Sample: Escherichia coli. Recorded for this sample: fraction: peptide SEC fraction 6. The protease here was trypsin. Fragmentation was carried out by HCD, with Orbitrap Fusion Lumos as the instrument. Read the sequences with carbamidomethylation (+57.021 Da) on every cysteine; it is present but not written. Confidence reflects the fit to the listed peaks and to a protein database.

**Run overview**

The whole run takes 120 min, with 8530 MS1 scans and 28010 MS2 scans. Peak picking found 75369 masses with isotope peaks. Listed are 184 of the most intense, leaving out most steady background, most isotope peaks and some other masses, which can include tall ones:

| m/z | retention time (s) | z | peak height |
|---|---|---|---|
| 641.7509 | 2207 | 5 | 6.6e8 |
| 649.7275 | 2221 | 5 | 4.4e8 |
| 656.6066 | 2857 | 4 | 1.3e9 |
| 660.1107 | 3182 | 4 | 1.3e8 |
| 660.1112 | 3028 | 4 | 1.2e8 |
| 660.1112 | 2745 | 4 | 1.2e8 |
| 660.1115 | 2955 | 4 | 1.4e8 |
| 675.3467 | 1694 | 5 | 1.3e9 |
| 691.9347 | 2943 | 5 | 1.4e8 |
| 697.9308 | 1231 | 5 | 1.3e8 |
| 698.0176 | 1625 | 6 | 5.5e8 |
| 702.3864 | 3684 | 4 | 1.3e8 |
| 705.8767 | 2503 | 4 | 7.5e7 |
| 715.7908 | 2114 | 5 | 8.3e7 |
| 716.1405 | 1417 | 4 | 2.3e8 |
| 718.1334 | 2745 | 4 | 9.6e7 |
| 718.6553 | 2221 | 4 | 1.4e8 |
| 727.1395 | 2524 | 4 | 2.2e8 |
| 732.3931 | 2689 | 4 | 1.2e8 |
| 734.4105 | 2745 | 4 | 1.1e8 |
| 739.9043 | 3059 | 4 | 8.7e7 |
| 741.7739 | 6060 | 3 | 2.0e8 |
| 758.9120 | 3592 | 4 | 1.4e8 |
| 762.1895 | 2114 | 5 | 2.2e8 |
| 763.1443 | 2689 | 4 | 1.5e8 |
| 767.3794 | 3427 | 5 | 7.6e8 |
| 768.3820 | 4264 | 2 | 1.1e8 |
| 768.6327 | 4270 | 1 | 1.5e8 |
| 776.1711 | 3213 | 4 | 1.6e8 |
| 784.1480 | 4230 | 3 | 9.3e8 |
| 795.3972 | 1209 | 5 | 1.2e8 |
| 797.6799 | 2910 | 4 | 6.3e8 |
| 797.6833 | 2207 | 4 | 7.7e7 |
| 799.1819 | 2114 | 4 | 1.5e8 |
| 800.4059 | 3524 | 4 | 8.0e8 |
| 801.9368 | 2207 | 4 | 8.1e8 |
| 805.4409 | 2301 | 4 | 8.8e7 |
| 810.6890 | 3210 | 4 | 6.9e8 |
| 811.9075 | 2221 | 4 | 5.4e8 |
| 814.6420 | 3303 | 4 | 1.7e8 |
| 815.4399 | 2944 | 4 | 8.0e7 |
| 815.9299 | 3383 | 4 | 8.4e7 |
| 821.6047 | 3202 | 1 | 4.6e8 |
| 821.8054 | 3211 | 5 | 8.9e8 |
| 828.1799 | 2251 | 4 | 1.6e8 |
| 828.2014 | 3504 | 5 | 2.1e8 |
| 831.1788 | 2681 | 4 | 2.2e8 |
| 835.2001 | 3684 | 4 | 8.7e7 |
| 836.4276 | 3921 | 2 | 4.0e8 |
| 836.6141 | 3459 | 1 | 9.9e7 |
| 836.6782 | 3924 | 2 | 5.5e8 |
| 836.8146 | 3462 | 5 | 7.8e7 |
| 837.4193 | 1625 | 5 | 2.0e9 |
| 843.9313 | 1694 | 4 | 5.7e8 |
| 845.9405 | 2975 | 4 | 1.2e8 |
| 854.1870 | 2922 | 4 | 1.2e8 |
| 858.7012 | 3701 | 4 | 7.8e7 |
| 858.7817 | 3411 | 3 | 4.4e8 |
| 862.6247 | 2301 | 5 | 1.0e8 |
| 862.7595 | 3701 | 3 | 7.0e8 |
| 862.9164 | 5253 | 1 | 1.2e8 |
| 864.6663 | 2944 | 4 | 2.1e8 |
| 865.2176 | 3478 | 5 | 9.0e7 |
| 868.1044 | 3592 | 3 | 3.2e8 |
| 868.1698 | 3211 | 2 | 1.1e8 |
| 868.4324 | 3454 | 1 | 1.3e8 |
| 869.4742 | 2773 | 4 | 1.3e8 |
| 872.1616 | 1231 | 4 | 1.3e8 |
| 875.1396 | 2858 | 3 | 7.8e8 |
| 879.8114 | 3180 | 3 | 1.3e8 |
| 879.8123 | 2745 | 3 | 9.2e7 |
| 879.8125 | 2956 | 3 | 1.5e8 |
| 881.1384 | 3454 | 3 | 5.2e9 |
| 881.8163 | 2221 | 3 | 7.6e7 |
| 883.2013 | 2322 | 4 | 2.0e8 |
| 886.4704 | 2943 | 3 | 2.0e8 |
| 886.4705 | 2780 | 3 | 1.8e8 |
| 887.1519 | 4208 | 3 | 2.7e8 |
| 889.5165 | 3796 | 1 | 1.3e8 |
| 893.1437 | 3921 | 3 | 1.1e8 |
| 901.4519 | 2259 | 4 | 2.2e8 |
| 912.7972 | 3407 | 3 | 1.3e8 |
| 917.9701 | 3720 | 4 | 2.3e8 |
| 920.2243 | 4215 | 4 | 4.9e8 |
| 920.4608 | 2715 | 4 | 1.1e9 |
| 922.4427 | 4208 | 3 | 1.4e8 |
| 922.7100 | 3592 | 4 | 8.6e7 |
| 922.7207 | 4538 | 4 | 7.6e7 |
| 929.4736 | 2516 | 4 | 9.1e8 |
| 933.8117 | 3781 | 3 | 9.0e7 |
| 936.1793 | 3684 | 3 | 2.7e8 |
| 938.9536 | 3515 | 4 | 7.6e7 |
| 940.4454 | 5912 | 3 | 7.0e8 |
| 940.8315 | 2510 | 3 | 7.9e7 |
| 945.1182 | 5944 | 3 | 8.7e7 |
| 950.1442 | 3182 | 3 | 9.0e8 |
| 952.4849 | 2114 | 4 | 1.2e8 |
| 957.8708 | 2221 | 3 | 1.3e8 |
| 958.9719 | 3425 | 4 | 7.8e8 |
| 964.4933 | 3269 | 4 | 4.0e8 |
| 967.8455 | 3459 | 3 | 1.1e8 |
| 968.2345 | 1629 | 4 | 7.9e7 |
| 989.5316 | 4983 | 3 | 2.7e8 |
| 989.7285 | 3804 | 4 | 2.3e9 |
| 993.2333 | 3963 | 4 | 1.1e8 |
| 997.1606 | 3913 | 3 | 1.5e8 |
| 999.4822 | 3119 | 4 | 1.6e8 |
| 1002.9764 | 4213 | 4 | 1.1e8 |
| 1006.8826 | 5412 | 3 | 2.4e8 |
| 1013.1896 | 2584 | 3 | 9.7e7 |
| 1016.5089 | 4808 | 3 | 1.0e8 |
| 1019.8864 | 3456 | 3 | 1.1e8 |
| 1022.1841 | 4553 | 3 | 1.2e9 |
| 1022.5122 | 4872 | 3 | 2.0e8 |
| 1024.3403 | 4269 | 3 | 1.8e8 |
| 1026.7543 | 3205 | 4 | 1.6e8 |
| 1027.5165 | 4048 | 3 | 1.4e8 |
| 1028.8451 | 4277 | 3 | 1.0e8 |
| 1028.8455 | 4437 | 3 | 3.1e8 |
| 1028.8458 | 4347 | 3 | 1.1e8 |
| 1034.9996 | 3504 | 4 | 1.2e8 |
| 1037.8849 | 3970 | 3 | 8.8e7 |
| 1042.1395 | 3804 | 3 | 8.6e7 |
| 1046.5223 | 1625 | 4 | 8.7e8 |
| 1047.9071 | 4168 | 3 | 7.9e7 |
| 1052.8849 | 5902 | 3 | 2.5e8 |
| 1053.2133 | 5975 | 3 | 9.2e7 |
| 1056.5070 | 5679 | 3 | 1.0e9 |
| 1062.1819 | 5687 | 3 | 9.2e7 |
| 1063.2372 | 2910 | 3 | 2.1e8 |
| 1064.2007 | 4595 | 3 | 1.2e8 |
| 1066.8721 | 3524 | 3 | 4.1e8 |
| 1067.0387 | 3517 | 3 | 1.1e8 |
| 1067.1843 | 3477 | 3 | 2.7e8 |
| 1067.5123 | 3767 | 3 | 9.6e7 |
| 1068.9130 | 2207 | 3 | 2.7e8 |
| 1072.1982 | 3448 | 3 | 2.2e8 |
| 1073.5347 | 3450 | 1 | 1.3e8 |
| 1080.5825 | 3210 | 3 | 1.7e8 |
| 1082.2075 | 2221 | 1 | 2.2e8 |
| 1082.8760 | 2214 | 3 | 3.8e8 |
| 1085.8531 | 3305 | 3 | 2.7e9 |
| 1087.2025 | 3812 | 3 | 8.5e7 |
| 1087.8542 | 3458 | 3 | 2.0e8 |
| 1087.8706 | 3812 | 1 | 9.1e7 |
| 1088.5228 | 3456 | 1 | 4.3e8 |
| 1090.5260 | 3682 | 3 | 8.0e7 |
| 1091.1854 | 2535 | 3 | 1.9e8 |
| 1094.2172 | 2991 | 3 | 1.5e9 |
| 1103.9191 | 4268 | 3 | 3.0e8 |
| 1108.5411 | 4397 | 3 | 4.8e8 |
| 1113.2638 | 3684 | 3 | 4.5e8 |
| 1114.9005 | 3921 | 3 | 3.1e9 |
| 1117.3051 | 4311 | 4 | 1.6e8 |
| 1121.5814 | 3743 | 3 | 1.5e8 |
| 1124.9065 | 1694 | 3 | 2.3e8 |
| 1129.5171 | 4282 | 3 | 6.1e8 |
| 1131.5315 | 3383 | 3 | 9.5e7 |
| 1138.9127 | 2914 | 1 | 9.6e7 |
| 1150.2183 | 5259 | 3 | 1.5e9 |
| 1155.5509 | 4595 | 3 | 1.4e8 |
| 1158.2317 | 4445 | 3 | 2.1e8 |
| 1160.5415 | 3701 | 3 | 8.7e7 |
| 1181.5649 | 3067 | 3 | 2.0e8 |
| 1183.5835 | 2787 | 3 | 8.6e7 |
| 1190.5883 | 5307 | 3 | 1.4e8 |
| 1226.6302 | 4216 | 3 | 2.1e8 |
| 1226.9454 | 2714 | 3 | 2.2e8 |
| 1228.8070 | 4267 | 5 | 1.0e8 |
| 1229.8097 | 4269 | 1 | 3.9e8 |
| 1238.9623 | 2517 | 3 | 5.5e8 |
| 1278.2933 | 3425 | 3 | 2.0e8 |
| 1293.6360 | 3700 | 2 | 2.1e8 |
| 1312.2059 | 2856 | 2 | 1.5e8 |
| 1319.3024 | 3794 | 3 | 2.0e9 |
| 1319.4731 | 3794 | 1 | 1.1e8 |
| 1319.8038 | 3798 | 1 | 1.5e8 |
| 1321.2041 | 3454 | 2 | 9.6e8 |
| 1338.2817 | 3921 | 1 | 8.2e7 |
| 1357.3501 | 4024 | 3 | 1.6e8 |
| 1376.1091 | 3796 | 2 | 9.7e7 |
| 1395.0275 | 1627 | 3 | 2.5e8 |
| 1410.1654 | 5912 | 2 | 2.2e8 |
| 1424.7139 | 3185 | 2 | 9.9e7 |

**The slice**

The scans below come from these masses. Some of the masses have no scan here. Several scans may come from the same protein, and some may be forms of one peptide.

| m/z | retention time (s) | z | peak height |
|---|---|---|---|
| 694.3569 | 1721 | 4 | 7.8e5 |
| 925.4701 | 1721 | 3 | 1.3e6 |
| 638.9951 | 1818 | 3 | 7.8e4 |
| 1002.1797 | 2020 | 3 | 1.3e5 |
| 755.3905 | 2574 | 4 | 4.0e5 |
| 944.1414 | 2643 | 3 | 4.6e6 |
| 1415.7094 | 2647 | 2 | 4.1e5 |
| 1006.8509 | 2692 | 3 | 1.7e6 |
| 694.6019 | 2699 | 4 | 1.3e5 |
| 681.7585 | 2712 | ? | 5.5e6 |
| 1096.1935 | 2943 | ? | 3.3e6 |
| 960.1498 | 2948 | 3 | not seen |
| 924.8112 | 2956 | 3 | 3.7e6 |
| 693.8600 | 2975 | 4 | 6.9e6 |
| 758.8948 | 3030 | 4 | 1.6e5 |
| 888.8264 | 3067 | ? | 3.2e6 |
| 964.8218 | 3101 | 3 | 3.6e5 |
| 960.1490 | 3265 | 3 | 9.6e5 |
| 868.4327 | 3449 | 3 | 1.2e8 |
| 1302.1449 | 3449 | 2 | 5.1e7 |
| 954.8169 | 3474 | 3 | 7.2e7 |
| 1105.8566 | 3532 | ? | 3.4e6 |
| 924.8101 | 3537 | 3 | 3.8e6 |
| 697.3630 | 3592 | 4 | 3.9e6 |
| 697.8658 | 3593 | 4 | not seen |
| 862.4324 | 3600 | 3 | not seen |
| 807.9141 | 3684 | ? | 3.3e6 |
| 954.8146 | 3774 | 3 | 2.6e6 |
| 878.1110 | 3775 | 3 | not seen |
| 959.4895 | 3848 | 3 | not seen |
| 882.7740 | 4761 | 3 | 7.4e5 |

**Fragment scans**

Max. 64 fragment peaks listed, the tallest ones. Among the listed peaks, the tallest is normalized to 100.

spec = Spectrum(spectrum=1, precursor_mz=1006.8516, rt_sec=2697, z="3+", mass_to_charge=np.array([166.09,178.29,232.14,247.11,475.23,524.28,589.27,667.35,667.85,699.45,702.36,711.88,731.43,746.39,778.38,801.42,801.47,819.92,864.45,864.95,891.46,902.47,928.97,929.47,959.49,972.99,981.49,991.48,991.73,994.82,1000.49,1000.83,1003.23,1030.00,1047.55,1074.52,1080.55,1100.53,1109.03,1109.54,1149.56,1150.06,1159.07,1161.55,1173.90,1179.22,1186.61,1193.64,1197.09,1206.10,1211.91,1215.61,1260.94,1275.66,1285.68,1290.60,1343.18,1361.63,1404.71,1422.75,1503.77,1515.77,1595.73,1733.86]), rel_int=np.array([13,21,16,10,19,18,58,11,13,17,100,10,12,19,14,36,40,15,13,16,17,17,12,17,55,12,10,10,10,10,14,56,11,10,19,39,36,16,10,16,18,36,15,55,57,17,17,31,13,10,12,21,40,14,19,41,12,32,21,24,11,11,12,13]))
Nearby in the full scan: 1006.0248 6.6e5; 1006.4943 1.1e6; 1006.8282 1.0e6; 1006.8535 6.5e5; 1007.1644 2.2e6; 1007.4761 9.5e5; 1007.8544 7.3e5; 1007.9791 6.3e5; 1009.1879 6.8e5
ID: RILLSSMPGCAVTEVEIDGVLHE[Methyl]YSTK - 0.35
Source protein: DNA-directed RNA polymerase subunit alpha (rpoA, P0A7Z6), if the peptide is right
Marked peaks:
y6 778.38
y7 891.46
y9 1047.55
y9^2 524.28
y11 1275.66
y12 1404.71
y13 1503.77
y15 1733.86
y20^2 1109.54
b7 801.47
b11 1186.61
b12 1285.68
b14 1515.77
y20-H2O^2 1100.53

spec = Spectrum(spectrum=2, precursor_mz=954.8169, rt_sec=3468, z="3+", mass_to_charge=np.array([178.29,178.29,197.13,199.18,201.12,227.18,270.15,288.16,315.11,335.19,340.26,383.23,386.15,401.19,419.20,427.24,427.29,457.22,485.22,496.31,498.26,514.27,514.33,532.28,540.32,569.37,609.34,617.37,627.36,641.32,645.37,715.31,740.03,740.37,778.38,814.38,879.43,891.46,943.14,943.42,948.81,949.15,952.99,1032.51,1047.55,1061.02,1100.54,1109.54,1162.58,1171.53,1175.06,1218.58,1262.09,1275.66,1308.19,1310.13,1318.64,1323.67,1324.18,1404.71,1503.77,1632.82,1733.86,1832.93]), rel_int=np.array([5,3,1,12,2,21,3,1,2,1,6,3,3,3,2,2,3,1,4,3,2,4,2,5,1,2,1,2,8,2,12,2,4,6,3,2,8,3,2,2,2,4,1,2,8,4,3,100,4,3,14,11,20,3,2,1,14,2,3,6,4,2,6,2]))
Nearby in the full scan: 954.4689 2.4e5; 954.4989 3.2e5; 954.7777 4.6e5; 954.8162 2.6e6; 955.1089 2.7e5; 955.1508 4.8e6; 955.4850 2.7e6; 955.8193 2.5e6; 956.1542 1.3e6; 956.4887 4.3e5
ID: ILLSSMPGCAVTEVEIDGVLHE[Methyl]YSTK - 0.90
Source protein: DNA-directed RNA polymerase subunit alpha (rpoA, P0A7Z6)
Marked peaks:
y3 335.19
y4 498.26
y5 641.32
y6 778.38
y7 891.46
y9 1047.55
y10 1162.58
y11 1275.66
y12 1404.71
y13 1503.77
y14 1632.82
y15 1733.86
y16 1832.93
y18^2 1032.51
y19^2 1061.02
y20^2 1109.54
y21^2 1175.06
y22^2 1218.58
y23^2 1262.09
y24^2 1318.64
y24^3 879.43
b2 227.18
b3 340.26
b4 427.29
b5 514.33
b6 645.37
y20-H2O^2 1100.54
y24-NH3^2 1310.13
b5-H2O 496.31
b6-H2O 627.36
a2 199.18
a6 617.37
precursor-H2O^3 948.81
precursor-NH3^3 949.15
internal LS 201.12
internal LSS-H2O 270.15
internal LSS 288.16
internal PGC 315.11
internal PGCA 386.15
internal LSSM 419.20
internal PGCAV 485.22

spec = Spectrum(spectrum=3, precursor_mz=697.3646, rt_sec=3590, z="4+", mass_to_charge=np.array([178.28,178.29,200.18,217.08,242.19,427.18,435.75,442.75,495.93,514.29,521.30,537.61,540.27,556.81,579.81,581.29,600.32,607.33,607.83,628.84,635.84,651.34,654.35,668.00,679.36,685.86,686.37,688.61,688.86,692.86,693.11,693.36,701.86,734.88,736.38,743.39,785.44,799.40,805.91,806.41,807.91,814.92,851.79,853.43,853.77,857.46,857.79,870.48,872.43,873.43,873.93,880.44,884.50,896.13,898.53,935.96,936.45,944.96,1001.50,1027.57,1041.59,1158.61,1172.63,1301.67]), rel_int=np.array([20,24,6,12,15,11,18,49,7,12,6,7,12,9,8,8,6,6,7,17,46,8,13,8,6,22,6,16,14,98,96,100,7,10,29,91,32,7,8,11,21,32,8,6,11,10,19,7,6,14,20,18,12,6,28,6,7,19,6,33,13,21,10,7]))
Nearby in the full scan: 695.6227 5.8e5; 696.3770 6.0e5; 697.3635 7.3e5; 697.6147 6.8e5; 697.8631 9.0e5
ID: TDLDKLVIEME[Methyl]TNGTIDPE[Methyl]EAIRR - 0.25; else TDLDKLVIEME[Methyl]TNGTIDPEE[Methyl]AIRR - 0.25; else TDLDKLVIEME[Methyl]TNGTIDPEEAIR[Methyl]R - 0.10; else TDLDKLVIE[Methyl]METNGTIDPEE[Methyl]AIRR - 0.10
Source protein: DNA-directed RNA polymerase subunit alpha (rpoA, P0A7Z6), if the peptide is right
Marked peaks, taking the likeliest candidate:
y7 884.50
y7^2 442.75
y9^2 556.81
y10^2 607.33
y11^2 635.84
y12^2 692.86
y13^2 743.39
y13^3 495.93
y14^2 814.92
y15^2 880.44
y16^2 944.96
y17^2 1001.50
y17^3 668.00
y22^3 857.46
b2 217.08
b6 686.37
b7 785.44
b8 898.53
b9 1027.57
b9^2 514.29
b10 1158.61
b10^2 579.81
b11 1301.67
b11^2 651.34
b12^2 701.86
y13-NH3^2 734.88
y14-H2O^2 805.91
y14-NH3^2 806.41
y16-H2O^2 935.96
y16-NH3^2 936.45
b4-H2O 427.18
precursor-NH3^4 693.11
internal KL 242.19
y10^2 13C 607.83
precursor-NH3^4 13C 693.36
y22^3 13C 857.79

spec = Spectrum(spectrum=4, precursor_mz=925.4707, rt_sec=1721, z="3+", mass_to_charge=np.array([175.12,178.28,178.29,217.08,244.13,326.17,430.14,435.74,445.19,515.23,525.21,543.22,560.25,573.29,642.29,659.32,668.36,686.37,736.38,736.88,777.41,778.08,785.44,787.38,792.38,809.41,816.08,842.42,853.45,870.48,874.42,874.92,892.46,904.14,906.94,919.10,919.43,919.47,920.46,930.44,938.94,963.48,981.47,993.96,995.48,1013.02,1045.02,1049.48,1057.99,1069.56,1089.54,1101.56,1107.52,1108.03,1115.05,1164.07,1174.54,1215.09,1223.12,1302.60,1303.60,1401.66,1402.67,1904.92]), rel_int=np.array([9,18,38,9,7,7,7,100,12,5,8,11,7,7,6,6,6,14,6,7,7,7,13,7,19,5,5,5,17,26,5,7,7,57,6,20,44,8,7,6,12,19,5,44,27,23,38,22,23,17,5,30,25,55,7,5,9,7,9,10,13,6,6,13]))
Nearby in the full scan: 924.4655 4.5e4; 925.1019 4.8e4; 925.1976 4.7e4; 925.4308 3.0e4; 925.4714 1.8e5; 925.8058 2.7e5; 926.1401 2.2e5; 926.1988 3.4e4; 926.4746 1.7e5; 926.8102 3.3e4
ID: TDLDKLVIEM[Oxidation]ETNGTIDPEEAIRR - 0.90
Source protein: DNA-directed RNA polymerase subunit alpha (rpoA, P0A7Z6)
Marked peaks:
y1 175.12
y7 870.48
y7^2 435.74
y13^2 736.38
y15^2 874.42
y16^2 938.94
y17^2 995.48
y18^2 1045.02
y19^2 1101.56
y21^2 1223.12
b2 217.08
b4 445.19
b5 573.29
b6 686.37
b7 785.44
b17 1904.92
y7-NH3 853.45
y15-CH4SO^2 842.42
y16-CH4SO^2 906.94
y17-CH4SO^2 963.48
y18-CH4SO^2 1013.02
y19-CH4SO^2 1069.56
b6-H2O 668.36
precursor-CH4SO^3 904.14
precursor-H2O^3 919.47
internal IDP 326.17
y13^2 13C 736.88
y15^2 13C 874.92

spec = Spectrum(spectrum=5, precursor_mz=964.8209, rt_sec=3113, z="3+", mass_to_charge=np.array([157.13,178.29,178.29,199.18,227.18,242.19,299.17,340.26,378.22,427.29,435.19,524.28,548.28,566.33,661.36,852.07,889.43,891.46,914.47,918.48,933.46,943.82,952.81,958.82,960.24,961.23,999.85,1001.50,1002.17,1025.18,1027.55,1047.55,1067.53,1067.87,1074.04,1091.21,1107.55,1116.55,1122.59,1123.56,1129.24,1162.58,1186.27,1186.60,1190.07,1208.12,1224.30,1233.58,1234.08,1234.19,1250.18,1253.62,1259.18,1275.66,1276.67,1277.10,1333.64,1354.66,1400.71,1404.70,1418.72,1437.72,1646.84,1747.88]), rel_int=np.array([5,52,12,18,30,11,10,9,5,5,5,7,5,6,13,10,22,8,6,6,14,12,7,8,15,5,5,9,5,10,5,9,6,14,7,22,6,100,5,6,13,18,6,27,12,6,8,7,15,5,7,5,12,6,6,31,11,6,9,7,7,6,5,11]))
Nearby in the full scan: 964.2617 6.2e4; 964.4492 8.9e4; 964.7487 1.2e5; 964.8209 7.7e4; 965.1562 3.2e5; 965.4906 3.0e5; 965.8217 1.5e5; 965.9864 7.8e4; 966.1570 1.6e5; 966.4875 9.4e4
ID: ILLSSM[Oxidation]PGCAVTEVE[Methyl]IDGVLHE[Methyl]YSTK - 0.30; else ILLSSM[Oxidation]PGCAVTE[Methyl]VEIDGVLHE[Methyl]YSTK - 0.05
Source protein: DNA-directed RNA polymerase subunit alpha (rpoA, P0A7Z6), if the peptide is right
Marked peaks, taking the likeliest candidate:
y7 891.46
y9 1047.55
y9^2 524.28
y10 1162.58
y11 1275.66
y12 1418.72
y14 1646.84
y15 1747.88
y20^2 1116.55
y21^2 1190.07
y22^2 1233.58
y23^2 1277.10
y24^2 1333.64
y24^3 889.43
b2 227.18
b3 340.26
b4 427.29
b6 661.36
y12-H2O 1400.71
y20-H2O^2 1107.55
a2 199.18
precursor-H2O^3 958.82
internal LSSM[Oxidation] 435.19
y22^2 13C 1234.08
y11 13C 1276.67

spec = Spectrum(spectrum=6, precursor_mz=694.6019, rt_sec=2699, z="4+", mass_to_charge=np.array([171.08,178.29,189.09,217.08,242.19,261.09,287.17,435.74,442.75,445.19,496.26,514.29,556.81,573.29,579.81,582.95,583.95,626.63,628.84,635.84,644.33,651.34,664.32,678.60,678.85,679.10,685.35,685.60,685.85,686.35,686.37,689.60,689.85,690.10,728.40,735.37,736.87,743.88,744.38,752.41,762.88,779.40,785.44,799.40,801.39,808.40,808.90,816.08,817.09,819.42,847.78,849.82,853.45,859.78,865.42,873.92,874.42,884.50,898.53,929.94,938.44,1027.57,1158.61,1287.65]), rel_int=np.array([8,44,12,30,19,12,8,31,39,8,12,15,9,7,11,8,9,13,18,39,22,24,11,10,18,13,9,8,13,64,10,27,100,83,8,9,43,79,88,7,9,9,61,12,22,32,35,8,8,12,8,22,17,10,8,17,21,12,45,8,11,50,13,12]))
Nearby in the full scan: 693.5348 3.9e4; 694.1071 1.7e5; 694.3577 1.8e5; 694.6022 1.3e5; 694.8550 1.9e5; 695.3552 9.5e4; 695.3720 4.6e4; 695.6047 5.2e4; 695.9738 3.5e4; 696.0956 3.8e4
Relative to scan 4, the neutral mass is about 0.99 Da heavier. Shared peaks include that scan's b2, b4, b5, b6, b7 and y7^2. Moved by the same mass, divided by the ion's charge: that scan's y13^2 to 736.87.
ID: TDLDKLVIEM[Oxidation]ETN[Deamidated]GTIDPEEAIRR - 0.98
Source protein: DNA-directed RNA polymerase subunit alpha (rpoA, P0A7Z6)
Marked peaks:
y7^2 435.74
y11^2 628.84
y12^2 686.35
y13^2 736.87
y14^2 801.39
y16^3 626.63
y17^3 664.32
y21^3 816.08
b2 217.08
b4 445.19
b5 573.29
b6 686.37
b7 785.44
b8 898.53
b9 1027.57
b9^2 514.29
y7-NH3 853.45
a2 189.09
precursor-CH4SO^4 678.60
precursor-H2O^4 690.10
precursor-CH4SO^4 13C 678.85
precursor-CH4SO^4 13C2 679.10

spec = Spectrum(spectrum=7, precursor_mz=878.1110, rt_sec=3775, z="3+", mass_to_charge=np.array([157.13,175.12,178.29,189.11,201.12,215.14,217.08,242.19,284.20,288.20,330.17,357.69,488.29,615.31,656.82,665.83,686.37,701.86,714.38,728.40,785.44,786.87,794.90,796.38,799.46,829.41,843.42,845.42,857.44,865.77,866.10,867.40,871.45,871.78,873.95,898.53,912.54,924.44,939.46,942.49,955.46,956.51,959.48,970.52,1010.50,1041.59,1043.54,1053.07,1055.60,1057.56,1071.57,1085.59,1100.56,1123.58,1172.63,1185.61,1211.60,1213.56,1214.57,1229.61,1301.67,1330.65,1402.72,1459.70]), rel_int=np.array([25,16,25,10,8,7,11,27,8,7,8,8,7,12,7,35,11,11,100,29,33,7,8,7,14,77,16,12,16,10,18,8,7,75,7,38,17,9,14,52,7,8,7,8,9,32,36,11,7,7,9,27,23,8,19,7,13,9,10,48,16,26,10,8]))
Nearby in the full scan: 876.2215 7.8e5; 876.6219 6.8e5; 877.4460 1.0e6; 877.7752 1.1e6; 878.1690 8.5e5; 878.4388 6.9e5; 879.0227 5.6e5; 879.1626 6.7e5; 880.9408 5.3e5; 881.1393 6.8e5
Relative to scan 4, this peptide measures about 142.08 Da lighter. Shared peaks include scan 4's b2, b6, b7 and y1. Shifted by that mass, divided by the ion's charge: scan 4's y17^2 to 924.44 (y16^2 here).
ID: TDLDKLVIE[Methyl]M[Oxidation]ETNGTIDPEEAIR - 0.85
Source protein: DNA-directed RNA polymerase subunit alpha (rpoA, P0A7Z6)
Marked peaks:
y1 175.12
y2 288.20
y4 488.29
y6 714.38
y6^2 357.69
y7 829.41
y8 942.49
y9 1043.54
y10 1100.56
y14^2 796.38
y16^2 924.44
b2 217.08
b3 330.17
b6 686.37
b7 785.44
b8 898.53
b9 1041.59
b22^2 1229.61
internal TI 215.14
internal KL 242.19

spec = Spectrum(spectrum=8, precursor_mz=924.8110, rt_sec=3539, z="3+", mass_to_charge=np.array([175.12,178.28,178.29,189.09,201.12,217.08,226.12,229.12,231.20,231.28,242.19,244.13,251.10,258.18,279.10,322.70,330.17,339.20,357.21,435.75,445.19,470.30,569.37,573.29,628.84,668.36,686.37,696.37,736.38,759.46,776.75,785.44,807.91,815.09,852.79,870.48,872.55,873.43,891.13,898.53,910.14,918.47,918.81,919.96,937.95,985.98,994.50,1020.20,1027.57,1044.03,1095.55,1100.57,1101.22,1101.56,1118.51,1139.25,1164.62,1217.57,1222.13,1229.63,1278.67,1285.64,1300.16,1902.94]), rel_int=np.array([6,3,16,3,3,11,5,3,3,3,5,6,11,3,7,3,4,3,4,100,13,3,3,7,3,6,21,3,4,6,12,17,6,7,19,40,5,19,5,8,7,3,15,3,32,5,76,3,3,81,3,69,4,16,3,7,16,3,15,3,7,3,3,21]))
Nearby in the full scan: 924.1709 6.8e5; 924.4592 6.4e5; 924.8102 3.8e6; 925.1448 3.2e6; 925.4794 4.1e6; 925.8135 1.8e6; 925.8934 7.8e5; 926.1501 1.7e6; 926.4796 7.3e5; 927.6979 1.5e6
Against scan 4, this peptide measures about 1.98 Da lighter. Shared peaks include scan 4's b4, b5, b6, b7, y1, y7, y7^2 and y13^2. Moved by the same mass, divided by the ion's charge: that scan's b17 to 1902.94, y15^2 to 873.43, y16^2 to 937.95, y17^2 to 994.50, y18^2 to 1044.03.
ID: TDLDKLVIEME[Methyl]TNGTIDPEEAIRR - 0.90
Source protein: DNA-directed RNA polymerase subunit alpha (rpoA, P0A7Z6)
Marked peaks:
y1 175.12
y4^2 258.18
y5^2 322.70
y7 870.48
y7^2 435.75
y11^2 628.84
y13^2 736.38
y14^2 807.91
y15^2 873.43
y16^2 937.95
y17^2 994.50
y18^2 1044.03
y19^2 1100.57
y20^2 1164.62
y21^2 1222.13
y21^3 815.09
y22^2 1278.67
y22^3 852.79
y23^3 891.13
b2 217.08
b3 330.17
b4 445.19
b5 573.29
b6 686.37
b7 785.44
b8 898.53
b9 1027.57
b17 1902.94
y17-NH3^2 985.98
b6-H2O 668.36
a2 189.09
precursor-H2O^3 918.81
internal DL-CO 201.12
internal DL 229.12
internal KL 242.19
internal DK 244.13
internal LDK 357.21
internal LDKL 470.30
internal PEEAIR 696.37

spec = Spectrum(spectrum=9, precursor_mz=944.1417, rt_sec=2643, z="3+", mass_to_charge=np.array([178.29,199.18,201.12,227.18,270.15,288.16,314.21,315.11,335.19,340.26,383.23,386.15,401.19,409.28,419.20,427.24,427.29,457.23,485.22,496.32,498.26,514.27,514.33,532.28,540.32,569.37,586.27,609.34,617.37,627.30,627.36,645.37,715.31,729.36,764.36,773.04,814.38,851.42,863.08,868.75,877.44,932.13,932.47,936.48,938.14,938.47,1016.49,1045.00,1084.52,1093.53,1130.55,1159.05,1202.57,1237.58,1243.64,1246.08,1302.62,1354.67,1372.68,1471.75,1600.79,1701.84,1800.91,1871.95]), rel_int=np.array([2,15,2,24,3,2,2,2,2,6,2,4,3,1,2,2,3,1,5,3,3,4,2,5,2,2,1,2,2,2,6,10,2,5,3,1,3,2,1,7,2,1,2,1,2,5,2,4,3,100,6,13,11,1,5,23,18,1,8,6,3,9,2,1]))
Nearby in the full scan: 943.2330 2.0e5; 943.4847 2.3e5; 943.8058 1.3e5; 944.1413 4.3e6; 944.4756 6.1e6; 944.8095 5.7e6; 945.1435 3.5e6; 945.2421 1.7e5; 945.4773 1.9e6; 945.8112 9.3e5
Compared with scan 2, this peptide measures about 32.03 Da lighter. Shared peaks include that scan's b2, b3, b4, b5, b6, y3 and y4. Shifted by that mass: scan 2's y10 to 1130.55, y11 to 1243.64, y12 to 1372.68, y13 to 1471.75, y14 to 1600.79.
ID: ILLSSMPGCAVTEVEID[Dehydrated]GVLHEYSTK - 0.85
Source protein: DNA-directed RNA polymerase subunit alpha (rpoA, P0A7Z6)
Marked peaks:
y3 335.19
y4 498.26
y5 627.30
y6 764.36
y7 877.44
y10 1130.55
y11 1243.64
y12 1372.68
y13 1471.75
y14 1600.79
y15 1701.84
y15^2 851.42
y16 1800.91
y17 1871.95
y17^2 936.48
y18^2 1016.49
y19^2 1045.00
y20^2 1093.53
y21^2 1159.05
y22^2 1202.57
y23^2 1246.08
y24^2 1302.62
y24^3 868.75
b2 227.18
b3 340.26
b4 427.29
b5 514.33
b6 645.37
y12-H2O 1354.67
y20-H2O^2 1084.52
y23-NH3^2 1237.58
b4-H2O 409.28
b5-H2O 496.32
b6-H2O 627.36
a2 199.18
a6 617.37
precursor-H2O^3 938.14
precursor-NH3^3 938.47
internal LS 201.12
internal LSS-H2O 270.15
internal LSS 288.16
internal LLS 314.21
internal PGC 315.11
internal PGCA 386.15
internal LSSM 419.20
internal PGCAV 485.22
internal PGCAVT 586.27

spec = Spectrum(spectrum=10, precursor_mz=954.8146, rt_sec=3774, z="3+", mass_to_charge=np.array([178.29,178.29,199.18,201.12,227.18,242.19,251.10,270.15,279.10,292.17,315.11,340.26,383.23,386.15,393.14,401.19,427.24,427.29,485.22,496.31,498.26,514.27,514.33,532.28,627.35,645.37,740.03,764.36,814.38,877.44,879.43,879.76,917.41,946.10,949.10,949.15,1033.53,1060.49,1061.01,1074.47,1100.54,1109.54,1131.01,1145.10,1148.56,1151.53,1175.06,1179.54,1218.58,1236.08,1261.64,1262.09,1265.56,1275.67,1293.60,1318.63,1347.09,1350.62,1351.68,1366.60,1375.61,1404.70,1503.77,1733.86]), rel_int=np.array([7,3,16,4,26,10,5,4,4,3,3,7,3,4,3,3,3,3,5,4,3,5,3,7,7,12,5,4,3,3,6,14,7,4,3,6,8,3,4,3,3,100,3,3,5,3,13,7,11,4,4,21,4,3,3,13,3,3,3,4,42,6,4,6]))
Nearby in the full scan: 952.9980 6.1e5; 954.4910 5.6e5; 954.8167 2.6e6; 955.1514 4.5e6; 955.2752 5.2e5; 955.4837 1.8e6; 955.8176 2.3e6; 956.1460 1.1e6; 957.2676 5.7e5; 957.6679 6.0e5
The same precursor as scan 2, but 5 min later. A modification may sit on another residue here, which would move the fragments between the two sites. The peaks in common include scan 2's y15, y19^2, y20^2, y21^2, y22^2, y23^2, y24^2 and y24^3.
ID: ILLSSMPGCAVTEVE[Methyl]IDGVLHEYSTK - 0.90
Source protein: DNA-directed RNA polymerase subunit alpha (rpoA, P0A7Z6)
Marked peaks:
y4 498.26
y6 764.36
y7 877.44
y9 1033.53
y10 1148.56
y11 1261.64
y12 1404.70
y13 1503.77
y15 1733.86
y19^2 1061.01
y20^2 1109.54
y21^2 1175.06
y22^2 1218.58
y23^2 1262.09
y24^2 1318.63
y24^3 879.43
b2 227.18
b3 340.26
b4 427.29
b5 514.33
b6 645.37
y20-H2O^2 1100.54
b5-H2O 496.31
b6-H2O 627.35
a2 199.18
precursor-NH3^3 949.15
internal LS 201.12
internal YS 251.10
internal PGC 315.11
internal PGCA 386.15
internal PGCAV 485.22
y24^3 13C 879.76

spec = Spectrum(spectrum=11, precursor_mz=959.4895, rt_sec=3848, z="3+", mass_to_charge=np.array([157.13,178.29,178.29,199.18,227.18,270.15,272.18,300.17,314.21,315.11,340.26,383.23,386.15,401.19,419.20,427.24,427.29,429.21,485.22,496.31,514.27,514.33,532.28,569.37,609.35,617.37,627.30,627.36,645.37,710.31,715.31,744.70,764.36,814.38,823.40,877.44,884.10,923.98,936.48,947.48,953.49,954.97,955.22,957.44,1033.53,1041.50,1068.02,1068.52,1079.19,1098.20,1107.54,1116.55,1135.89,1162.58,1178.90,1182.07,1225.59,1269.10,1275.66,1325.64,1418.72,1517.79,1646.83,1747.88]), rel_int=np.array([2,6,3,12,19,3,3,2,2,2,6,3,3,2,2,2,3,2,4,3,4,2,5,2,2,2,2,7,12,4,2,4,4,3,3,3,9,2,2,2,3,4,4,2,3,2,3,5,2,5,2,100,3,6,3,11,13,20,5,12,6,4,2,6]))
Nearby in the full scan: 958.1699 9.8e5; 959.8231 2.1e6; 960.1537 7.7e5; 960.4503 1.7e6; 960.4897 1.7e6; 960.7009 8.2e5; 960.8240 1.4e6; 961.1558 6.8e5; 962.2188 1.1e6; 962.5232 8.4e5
ID: no reliable match

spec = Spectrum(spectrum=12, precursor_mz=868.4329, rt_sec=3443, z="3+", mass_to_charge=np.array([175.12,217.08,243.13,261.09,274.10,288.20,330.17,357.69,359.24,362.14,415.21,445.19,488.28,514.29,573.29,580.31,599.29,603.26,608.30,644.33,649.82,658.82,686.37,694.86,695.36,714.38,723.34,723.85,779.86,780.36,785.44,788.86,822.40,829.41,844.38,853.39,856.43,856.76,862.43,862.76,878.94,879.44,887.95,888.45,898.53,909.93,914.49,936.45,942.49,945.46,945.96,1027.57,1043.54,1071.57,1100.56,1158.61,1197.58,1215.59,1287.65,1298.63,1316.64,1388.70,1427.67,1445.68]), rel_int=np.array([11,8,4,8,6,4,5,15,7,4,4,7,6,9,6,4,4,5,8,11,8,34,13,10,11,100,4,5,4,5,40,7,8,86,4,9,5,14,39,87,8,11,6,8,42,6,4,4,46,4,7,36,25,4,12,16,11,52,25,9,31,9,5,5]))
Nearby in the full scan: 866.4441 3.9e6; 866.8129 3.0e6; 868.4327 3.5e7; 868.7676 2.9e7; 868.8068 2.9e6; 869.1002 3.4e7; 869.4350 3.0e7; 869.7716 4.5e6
Relative to scan 6, the neutral mass is about 172.10 Da lighter. Shared peaks include that scan's b2, b4, b5, b6, b7, b8, b9 and b9^2.
ID: TDLDKLVIEMETN[Deamidated]GTIDPEEAIR - 0.99
Source protein: DNA-directed RNA polymerase subunit alpha (rpoA, P0A7Z6)
Marked peaks:
y1 175.12
y2 288.20
y3 359.24
y4 488.28
y6 714.38
y6^2 357.69
y7 829.41
y7^2 415.21
y8 942.49
y9 1043.54
y10 1100.56
y11 1215.59
y11^2 608.30
y12 1316.64
y12^2 658.82
y13 1445.68
y13^2 723.34
y14^2 788.86
y15^2 853.39
y16^2 909.93
b2 217.08
b3 330.17
b4 445.19
b5 573.29
b6 686.37
b7 785.44
b8 898.53
b9 1027.57
b9^2 514.29
b10 1158.61
b11 1287.65
b11^2 644.33
b12 1388.70
b12^2 694.86
b16^2 887.95
b17^2 945.46
y11-H2O 1197.58
y11-H2O^2 599.29
y12-H2O 1298.63
y12-H2O^2 649.82
y13-H2O 1427.67
y14-H2O^2 779.86
y15-H2O^2 844.38
b15-H2O^2 822.40
b16-H2O^2 878.94
b17-H2O^2 936.45
precursor-H2O^3 862.43
precursor-NH3^3 862.76
internal IE 243.13
internal EM 261.09
internal TN[Deamidated]G 274.10
internal MET 362.14
b12^2 13C 695.36
y13^2 13C 723.85
y14-H2O^2 13C 780.36
b16-H2O^2 13C 879.44
b16^2 13C 888.45
b17^2 13C 945.96

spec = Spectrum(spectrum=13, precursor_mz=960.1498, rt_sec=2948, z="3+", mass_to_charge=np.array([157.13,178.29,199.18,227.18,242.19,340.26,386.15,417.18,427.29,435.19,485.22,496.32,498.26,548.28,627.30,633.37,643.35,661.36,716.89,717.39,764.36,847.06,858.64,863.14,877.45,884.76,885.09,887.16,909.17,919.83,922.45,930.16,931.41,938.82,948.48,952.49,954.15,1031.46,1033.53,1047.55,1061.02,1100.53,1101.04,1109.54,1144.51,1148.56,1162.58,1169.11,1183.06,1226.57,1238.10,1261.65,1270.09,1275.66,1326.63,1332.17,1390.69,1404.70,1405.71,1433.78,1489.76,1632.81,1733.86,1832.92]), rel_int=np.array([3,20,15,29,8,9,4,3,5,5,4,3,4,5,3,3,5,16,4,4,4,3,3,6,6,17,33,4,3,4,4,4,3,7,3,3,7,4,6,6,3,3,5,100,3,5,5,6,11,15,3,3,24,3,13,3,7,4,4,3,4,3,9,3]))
Compared with scan 2, the neutral mass is about 16.00 Da heavier. Shared peaks include scan 2's b3, b4, y4, y14, y15, y16, y19^2 and y20^2. Shifted by that mass, divided by the ion's charge: scan 2's b6 to 661.36, y21^2 to 1183.06, y22^2 to 1226.57, y23^2 to 1270.09, y24^2 to 1326.63.
ID: ILLSSM[Oxidation]PGCAVTE[Methyl]VEIDGVLHEYSTK - 0.85
Source protein: DNA-directed RNA polymerase subunit alpha (rpoA, P0A7Z6)
Marked peaks:
y4 498.26
y5 627.30
y6 764.36
y7 877.45
y9 1033.53
y10 1148.56
y11 1261.65
y12 1390.69
y13 1489.76
y14 1632.81
y15 1733.86
y16 1832.92
y17^2 952.49
y19^2 1061.02
y20^2 1109.54
y21^2 1183.06
y22^2 1226.57
y23^2 1270.09
y23^3 847.06
y24^2 1326.63
y24^3 884.76
y25^3 922.45
b2 227.18
b3 340.26
b4 427.29
b6 661.36
y20-H2O^2 1100.53
y20-NH3^2 1101.04
y23-CH4SO^2 1238.10
b5-H2O 496.32
b6-H2O 643.35
a2 199.18
a6 633.37
precursor-CH4SO^3 938.82
precursor-H2O^3 954.15
internal PGCA 386.15
internal LSSM[Oxidation] 435.19
internal PGCAV 485.22
y24^3 13C 885.09

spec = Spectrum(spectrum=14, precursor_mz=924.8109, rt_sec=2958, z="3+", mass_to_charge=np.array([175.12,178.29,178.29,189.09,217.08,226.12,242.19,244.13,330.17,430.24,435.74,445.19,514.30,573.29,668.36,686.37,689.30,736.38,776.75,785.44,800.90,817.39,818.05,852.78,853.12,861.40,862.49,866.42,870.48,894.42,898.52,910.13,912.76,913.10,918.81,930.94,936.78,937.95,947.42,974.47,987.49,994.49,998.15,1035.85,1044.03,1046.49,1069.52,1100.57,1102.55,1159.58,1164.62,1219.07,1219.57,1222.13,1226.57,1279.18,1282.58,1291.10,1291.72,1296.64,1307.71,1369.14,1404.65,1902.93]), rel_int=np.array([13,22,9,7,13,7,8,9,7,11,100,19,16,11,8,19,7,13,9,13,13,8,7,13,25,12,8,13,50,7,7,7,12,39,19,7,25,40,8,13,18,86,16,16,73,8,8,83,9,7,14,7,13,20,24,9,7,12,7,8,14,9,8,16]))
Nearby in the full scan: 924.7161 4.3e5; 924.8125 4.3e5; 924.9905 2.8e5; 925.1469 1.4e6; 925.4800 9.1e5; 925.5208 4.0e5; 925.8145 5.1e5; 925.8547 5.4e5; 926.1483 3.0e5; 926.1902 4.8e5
The same precursor as scan 8, but 10 min earlier. A modification may sit on another residue here, which would move the fragments between the two sites. Shared peaks include scan 8's y13^2, y16^2, y17^2, y18^2, y19^2, y20^2, y21^2 and y22^3.
ID: TDLDKLVIE[Methyl]METNGTIDPEEAIRR - 0.90
Source protein: DNA-directed RNA polymerase subunit alpha (rpoA, P0A7Z6)
Marked peaks:
y1 175.12
y7 870.48
y7^2 435.74
y13^2 736.38
y14^2 800.90
y15^2 866.42
y16^2 937.95
y17^2 994.49
y18^2 1044.03
y19^2 1100.57
y20^2 1164.62
y21^2 1222.13
y22^3 852.78
b2 217.08
b3 330.17
b4 445.19
b5 573.29
b6 686.37
b7 785.44
b8 898.52
b17 1902.93
b6-H2O 668.36
a2 189.09
precursor-H2O^3 918.81
internal KL 242.19
internal DK 244.13
y22^3 13C 853.12

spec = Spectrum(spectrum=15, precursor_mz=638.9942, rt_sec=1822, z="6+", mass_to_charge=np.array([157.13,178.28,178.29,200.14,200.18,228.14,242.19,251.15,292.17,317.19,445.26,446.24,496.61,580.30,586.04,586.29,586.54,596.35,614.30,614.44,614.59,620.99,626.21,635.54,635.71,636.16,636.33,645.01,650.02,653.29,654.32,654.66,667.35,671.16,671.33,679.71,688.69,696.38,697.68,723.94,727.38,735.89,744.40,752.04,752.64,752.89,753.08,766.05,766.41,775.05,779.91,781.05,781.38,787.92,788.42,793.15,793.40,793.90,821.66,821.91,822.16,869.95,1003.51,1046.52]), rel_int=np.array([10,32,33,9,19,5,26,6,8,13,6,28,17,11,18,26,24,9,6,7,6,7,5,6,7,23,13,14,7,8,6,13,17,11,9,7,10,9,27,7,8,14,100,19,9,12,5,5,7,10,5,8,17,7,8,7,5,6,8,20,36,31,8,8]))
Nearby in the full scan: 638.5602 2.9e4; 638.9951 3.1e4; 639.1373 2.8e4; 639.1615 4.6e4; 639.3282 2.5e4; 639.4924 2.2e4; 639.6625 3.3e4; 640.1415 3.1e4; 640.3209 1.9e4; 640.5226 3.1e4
ID: IHSEEDERPIGRLLVDACYSPVERIAYNVEAAR via the M+1 peak - 0.60
Source protein: DNA-directed RNA polymerase subunit alpha (rpoA, P0A7Z6), if the peptide is right
Marked peaks:
y3 317.19
y4 446.24
y13^2 744.40
y13^3 496.61
y14^2 787.92
y20^3 766.05
b2 251.15
b18^3 697.68
b19^3 752.04
b20^3 781.05
y13-NH3^2 735.89
b20^3 13C 781.38
y14^2 13C 788.42

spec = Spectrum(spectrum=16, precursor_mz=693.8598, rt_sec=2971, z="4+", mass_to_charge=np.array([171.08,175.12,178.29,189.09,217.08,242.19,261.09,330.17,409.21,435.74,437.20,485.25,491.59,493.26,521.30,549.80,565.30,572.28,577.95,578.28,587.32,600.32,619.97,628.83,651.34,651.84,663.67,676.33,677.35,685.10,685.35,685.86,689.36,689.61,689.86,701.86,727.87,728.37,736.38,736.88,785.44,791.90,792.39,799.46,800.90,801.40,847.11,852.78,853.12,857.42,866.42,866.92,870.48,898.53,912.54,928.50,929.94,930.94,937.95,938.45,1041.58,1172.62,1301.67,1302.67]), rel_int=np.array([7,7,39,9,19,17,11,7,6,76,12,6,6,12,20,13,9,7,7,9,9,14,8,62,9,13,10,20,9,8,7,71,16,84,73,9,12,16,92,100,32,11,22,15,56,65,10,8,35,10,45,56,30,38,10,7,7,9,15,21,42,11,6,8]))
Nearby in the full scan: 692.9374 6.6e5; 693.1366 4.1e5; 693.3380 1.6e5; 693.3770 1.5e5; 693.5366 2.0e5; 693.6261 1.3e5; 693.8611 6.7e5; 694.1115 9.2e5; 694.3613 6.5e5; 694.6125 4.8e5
ID: none found

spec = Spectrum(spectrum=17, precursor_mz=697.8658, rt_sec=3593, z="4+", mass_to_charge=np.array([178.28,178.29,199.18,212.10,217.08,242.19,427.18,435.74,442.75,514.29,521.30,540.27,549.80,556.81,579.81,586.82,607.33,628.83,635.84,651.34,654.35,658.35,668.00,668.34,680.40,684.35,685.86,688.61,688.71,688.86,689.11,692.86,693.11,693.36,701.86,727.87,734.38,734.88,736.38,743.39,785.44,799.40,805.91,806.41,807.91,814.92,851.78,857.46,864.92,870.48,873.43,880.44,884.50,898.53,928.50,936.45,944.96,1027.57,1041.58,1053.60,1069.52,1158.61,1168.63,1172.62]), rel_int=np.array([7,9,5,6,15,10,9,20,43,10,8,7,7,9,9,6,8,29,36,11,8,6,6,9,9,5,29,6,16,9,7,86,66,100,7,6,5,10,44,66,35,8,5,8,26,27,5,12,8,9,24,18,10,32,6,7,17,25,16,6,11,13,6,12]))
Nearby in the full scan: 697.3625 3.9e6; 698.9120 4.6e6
ID: TDLDKLVIEM[Oxidation]ETNGTIDPE[Methyl]EAIRR - 0.30; else TDLDKLVIEM[Oxidation]ETNGTIDPEE[Methyl]AIRR - 0.30; else TDLDKLVIEM[Oxidation]ETNGTIDPEEAIR[Methyl]R - 0.15; else TDLDKLVIEM[Oxidation]ETNGTID[Methyl]PEEAIRR - 0.05
Source protein: DNA-directed RNA polymerase subunit alpha (rpoA, P0A7Z6)
Marked peaks, taking the likeliest candidate:
y7 884.50
y7^2 442.75
y9^2 556.81
y10^2 607.33
y11^2 635.84
y12^2 692.86
y13^2 743.39
y14^2 807.91
y20^2 1172.62
b2 217.08
b7 785.44
b8 898.53
b9 1027.57
b9^2 514.29
y12-NH3^2 684.35
y13-H2O^2 734.38
y13-NH3^2 734.88
y14-NH3^2 799.40
b4-H2O 427.18
precursor-H2O^4 693.36
internal KL 242.19

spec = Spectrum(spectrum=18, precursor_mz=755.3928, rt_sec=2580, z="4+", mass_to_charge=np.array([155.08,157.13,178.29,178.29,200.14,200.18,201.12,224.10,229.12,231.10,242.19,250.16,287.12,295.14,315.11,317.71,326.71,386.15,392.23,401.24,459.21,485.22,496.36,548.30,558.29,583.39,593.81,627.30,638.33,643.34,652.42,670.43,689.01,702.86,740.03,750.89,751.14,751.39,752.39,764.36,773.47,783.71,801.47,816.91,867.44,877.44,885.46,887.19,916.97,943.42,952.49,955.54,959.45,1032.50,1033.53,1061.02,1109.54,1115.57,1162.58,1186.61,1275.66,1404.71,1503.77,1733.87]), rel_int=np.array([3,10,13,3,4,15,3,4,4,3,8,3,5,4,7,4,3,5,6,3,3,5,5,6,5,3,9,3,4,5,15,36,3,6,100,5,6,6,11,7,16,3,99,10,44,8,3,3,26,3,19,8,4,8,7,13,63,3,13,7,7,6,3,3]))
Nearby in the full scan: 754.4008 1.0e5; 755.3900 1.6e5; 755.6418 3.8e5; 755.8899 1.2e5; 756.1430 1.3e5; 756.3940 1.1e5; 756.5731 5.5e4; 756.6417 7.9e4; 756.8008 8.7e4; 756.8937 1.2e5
ID: unknown

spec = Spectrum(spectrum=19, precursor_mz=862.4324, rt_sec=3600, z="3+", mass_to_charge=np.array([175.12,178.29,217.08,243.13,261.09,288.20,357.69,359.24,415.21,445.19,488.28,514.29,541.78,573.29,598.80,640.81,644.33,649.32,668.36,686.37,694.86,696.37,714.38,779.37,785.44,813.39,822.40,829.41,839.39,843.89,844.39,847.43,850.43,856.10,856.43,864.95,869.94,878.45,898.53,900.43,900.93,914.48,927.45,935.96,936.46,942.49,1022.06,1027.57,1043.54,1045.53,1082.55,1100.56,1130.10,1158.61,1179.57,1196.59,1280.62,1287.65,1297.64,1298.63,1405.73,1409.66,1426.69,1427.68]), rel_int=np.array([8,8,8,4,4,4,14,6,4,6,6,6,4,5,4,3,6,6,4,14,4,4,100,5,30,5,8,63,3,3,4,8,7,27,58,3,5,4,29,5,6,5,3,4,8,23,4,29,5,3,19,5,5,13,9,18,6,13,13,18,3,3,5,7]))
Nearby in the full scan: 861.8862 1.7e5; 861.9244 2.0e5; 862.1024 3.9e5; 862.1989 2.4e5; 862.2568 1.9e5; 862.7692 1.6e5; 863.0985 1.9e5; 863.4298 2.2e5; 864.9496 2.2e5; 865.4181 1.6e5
Relative to scan 12, this peptide measures about 18.00 Da lighter. Shared peaks include scan 12's y4, y6, y6^2, y7, y7^2, y8, y9 and y10. Shifted by that mass, divided by the ion's charge: scan 12's b17^2 to 936.46, y12 to 1298.63, y13 to 1427.68, y15^2 to 844.39, y16^2 to 900.93.
ID: TDLDKLVIEMETN[Ammonia-loss]GTIDPEEAIR - 0.90
Source protein: DNA-directed RNA polymerase subunit alpha (rpoA, P0A7Z6)
Marked peaks:
y1 175.12
y2 288.20
y3 359.24
y4 488.28
y6 714.38
y6^2 357.69
y7 829.41
y7^2 415.21
y8 942.49
y9 1043.54
y10 1100.56
y12 1298.63
y13 1427.68
y15^2 844.39
y16^2 900.93
b2 217.08
b4 445.19
b5 573.29
b6 686.37
b7 785.44
b8 898.53
b9 1027.57
b9^2 514.29
b10 1158.61
b11 1287.65
b11^2 644.33
b12^2 694.86
b15^2 822.40
b17^2 936.46
y6-H2O 696.37
y10-H2O 1082.55
y10-H2O^2 541.78
y11-H2O 1179.57
y12-H2O 1280.62
y12-H2O^2 640.81
y13-H2O 1409.66
b6-H2O 668.36
b15-H2O^2 813.39
b16-H2O^2 869.94
b17-H2O^2 927.45
precursor-H2O^3 856.43
internal IE 243.13
internal EM 261.09

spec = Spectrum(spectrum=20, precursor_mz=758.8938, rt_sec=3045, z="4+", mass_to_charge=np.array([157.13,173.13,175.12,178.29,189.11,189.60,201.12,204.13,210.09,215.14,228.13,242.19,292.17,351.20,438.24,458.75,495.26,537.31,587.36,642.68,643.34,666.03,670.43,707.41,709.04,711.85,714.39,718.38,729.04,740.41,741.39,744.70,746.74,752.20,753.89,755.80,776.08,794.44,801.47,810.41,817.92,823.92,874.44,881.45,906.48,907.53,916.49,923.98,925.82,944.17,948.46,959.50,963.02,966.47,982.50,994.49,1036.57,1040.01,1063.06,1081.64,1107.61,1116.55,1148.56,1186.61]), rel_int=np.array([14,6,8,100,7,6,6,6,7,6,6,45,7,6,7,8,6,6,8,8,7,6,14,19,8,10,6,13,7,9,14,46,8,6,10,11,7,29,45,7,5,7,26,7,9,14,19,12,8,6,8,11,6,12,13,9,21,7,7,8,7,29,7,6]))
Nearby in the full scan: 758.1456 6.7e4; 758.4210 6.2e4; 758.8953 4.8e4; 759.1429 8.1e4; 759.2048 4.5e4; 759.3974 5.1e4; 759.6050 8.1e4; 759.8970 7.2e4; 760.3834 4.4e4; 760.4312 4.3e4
ID: RILLSSMPGCAVTE[Methyl]VE[Methyl]IDGVLHEYSTK - 0.30
Source protein: DNA-directed RNA polymerase subunit alpha (rpoA, P0A7Z6), if the peptide is right
Marked peaks:
y10 1148.56
y14^2 823.92
y15^2 874.44
y16^2 923.98
y17^2 959.50
y20^2 1116.55
y20^3 744.70
b6 670.43
b7 801.47
b11 1186.61
b12^2 643.34

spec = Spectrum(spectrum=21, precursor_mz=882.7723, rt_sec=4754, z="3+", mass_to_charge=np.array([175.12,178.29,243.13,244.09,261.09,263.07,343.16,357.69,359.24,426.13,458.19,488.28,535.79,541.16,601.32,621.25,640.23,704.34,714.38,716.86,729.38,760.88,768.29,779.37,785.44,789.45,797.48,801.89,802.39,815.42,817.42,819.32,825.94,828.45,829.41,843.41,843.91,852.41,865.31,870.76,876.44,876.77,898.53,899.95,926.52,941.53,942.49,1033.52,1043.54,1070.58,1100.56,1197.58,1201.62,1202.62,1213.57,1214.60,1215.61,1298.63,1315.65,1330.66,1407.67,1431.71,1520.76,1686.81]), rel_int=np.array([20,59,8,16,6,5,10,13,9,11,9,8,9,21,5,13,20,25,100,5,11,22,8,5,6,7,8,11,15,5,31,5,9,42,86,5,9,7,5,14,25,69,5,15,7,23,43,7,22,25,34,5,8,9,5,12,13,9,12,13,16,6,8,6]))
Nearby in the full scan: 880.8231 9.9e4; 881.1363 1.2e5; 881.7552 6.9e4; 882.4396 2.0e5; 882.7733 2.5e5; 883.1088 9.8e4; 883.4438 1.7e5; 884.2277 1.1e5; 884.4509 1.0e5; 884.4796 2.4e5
ID: no confident match

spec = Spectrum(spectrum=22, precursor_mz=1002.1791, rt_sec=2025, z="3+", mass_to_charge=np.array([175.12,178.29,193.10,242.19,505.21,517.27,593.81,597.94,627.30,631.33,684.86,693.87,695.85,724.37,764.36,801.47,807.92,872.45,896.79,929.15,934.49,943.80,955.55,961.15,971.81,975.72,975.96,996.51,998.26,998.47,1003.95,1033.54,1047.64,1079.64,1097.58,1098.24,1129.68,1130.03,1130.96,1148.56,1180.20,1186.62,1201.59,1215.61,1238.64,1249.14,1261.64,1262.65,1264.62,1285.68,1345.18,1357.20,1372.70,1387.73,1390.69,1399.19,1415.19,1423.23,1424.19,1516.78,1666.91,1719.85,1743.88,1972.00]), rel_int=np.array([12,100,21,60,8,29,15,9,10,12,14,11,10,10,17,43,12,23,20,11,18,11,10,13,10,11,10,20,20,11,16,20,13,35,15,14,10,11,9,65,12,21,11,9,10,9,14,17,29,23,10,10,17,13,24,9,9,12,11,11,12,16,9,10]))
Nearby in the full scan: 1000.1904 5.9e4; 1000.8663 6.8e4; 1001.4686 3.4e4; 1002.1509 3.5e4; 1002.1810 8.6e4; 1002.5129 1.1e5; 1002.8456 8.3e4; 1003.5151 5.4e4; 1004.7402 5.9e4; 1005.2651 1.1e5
Relative to scan 10, the neutral mass is about 142.09 Da heavier. Recurring here: that scan's y6, y9, y10 and y11.
ID: RILLSSMPGCAVTEVEIDGVLHEYSTK - 0.90
Source protein: DNA-directed RNA polymerase subunit alpha (rpoA, P0A7Z6)
Marked peaks:
y5 627.30
y6 764.36
y9 1033.54
y9^2 517.27
y10 1148.56
y11 1261.64
y11^2 631.33
y12 1390.69
y12^2 695.85
y15 1719.85
b7 801.47
b9 955.55
b11 1186.62
b11^2 593.81
b12 1285.68
b13^2 693.87
b15^2 807.92
b16 1743.88
b16^2 872.45
b18 1972.00
b13-H2O^2 684.86
y11 13C 1262.65

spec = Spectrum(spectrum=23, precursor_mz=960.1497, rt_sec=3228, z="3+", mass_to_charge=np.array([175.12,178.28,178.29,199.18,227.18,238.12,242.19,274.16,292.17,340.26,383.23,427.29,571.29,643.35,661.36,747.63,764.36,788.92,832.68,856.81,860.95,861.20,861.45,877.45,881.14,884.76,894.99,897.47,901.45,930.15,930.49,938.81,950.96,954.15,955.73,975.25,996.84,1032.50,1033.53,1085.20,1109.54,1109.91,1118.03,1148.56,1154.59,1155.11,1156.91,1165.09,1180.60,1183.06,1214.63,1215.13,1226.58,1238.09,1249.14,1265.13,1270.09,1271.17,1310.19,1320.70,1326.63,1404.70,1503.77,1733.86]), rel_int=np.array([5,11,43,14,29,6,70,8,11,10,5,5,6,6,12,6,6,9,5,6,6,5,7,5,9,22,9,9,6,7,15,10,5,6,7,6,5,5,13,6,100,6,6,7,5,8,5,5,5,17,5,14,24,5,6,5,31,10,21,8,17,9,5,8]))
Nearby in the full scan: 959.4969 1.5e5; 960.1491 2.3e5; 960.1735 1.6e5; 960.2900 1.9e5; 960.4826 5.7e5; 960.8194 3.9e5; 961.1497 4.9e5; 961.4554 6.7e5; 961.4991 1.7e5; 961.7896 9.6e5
The same precursor as scan 13, but 5 min later. A modification may sit on another residue here, which would move the fragments between the two sites. The peaks in common include scan 13's y10, y15, y20^2, y21^2, y22^2, y23^2, y24^2 and y24^3.
ID: ILLSSM[Oxidation]PGCAVTEVE[Methyl]IDGVLHEYSTK - 0.85
Source protein: DNA-directed RNA polymerase subunit alpha (rpoA, P0A7Z6)
Marked peaks:
y6 764.36
y7 877.45
y9 1033.53
y10 1148.56
y12 1404.70
y13 1503.77
y15 1733.86
y18^2 1032.50
y20^2 1109.54
y21^2 1183.06
y22^2 1226.58
y23^2 1270.09
y24^2 1326.63
y24^3 884.76
b2 227.18
b3 340.26
b4 427.29
b6 661.36
y23-CH4SO^2 1238.09
b6-H2O 643.35
a2 199.18
precursor-CH4SO^3 938.81
precursor-H2O^3 954.15

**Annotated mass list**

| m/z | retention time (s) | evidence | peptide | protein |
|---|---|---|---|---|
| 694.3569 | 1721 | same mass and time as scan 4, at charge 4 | TDLDKLVIEM[Oxidation]ETNGTIDPEEAIRR | rpoA |
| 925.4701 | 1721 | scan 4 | TDLDKLVIEM[Oxidation]ETNGTIDPEEAIRR | rpoA |
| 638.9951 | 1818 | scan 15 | IHSEEDERPIGRLLVDACYSPVERIAYNVEAAR via the M+1 peak (uncertain) | rpoA, if the peptide is right |
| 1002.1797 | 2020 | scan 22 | RILLSSMPGCAVTEVEIDGVLHEYSTK | rpoA |
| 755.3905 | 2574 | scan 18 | unknown | - |
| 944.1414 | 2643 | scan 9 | ILLSSMPGCAVTEVEID[Dehydrated]GVLHEYSTK | rpoA |
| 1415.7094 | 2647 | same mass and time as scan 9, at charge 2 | ILLSSMPGCAVTEVEID[Dehydrated]GVLHEYSTK | rpoA |
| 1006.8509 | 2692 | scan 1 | RILLSSMPGCAVTEVEIDGVLHE[Methyl]YSTK (only a guess) | rpoA, if the peptide is right |
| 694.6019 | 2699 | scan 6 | TDLDKLVIEM[Oxidation]ETN[Deamidated]GTIDPEEAIRR | rpoA |
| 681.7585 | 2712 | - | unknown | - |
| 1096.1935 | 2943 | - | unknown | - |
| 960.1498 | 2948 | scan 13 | ILLSSM[Oxidation]PGCAVTE[Methyl]VEIDGVLHEYSTK | rpoA |
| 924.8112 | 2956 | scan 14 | TDLDKLVIE[Methyl]METNGTIDPEEAIRR | rpoA |
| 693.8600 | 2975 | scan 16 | unknown | - |
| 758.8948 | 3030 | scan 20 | RILLSSMPGCAVTE[Methyl]VE[Methyl]IDGVLHEYSTK (only a guess) | rpoA, if the peptide is right |
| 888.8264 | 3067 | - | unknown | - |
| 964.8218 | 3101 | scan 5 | ILLSSM[Oxidation]PGCAVTEVE[Methyl]IDGVLHE[Methyl]YSTK (only a guess) | rpoA, if the peptide is right |
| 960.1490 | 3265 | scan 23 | ILLSSM[Oxidation]PGCAVTEVE[Methyl]IDGVLHEYSTK | rpoA |
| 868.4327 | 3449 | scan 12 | TDLDKLVIEMETN[Deamidated]GTIDPEEAIR | rpoA |
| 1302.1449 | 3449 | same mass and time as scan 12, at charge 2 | TDLDKLVIEMETN[Deamidated]GTIDPEEAIR | rpoA |
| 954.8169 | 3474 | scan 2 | ILLSSMPGCAVTEVEIDGVLHE[Methyl]YSTK | rpoA |
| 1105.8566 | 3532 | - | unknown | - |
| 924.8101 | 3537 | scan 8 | TDLDKLVIEME[Methyl]TNGTIDPEEAIRR | rpoA |
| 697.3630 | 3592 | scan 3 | TDLDKLVIEME[Methyl]TNGTIDPE[Methyl]EAIRR (only a guess) | rpoA, if the peptide is right |
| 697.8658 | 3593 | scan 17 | TDLDKLVIEM[Oxidation]ETNGTIDPE[Methyl]EAIRR (site uncertain) | rpoA |
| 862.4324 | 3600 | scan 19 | TDLDKLVIEMETN[Ammonia-loss]GTIDPEEAIR | rpoA |
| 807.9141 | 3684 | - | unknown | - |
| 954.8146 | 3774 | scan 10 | ILLSSMPGCAVTEVE[Methyl]IDGVLHEYSTK | rpoA |
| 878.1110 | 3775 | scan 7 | TDLDKLVIE[Methyl]M[Oxidation]ETNGTIDPEEAIR | rpoA |
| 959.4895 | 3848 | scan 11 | unknown | - |
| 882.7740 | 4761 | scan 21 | unknown | - |

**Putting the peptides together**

- Scans 2, 4, 6, 7, 8, 9, 10, 12, 13, 14, 17, 19, 22 and 23: 4 peptides of DNA-directed RNA polymerase subunit alpha (rpoA, P0A7Z6). These scans cover residues 45-71 and 196-219 of its 329 residues. Scans 1, 3, 5, 15 and 20 may belong here too.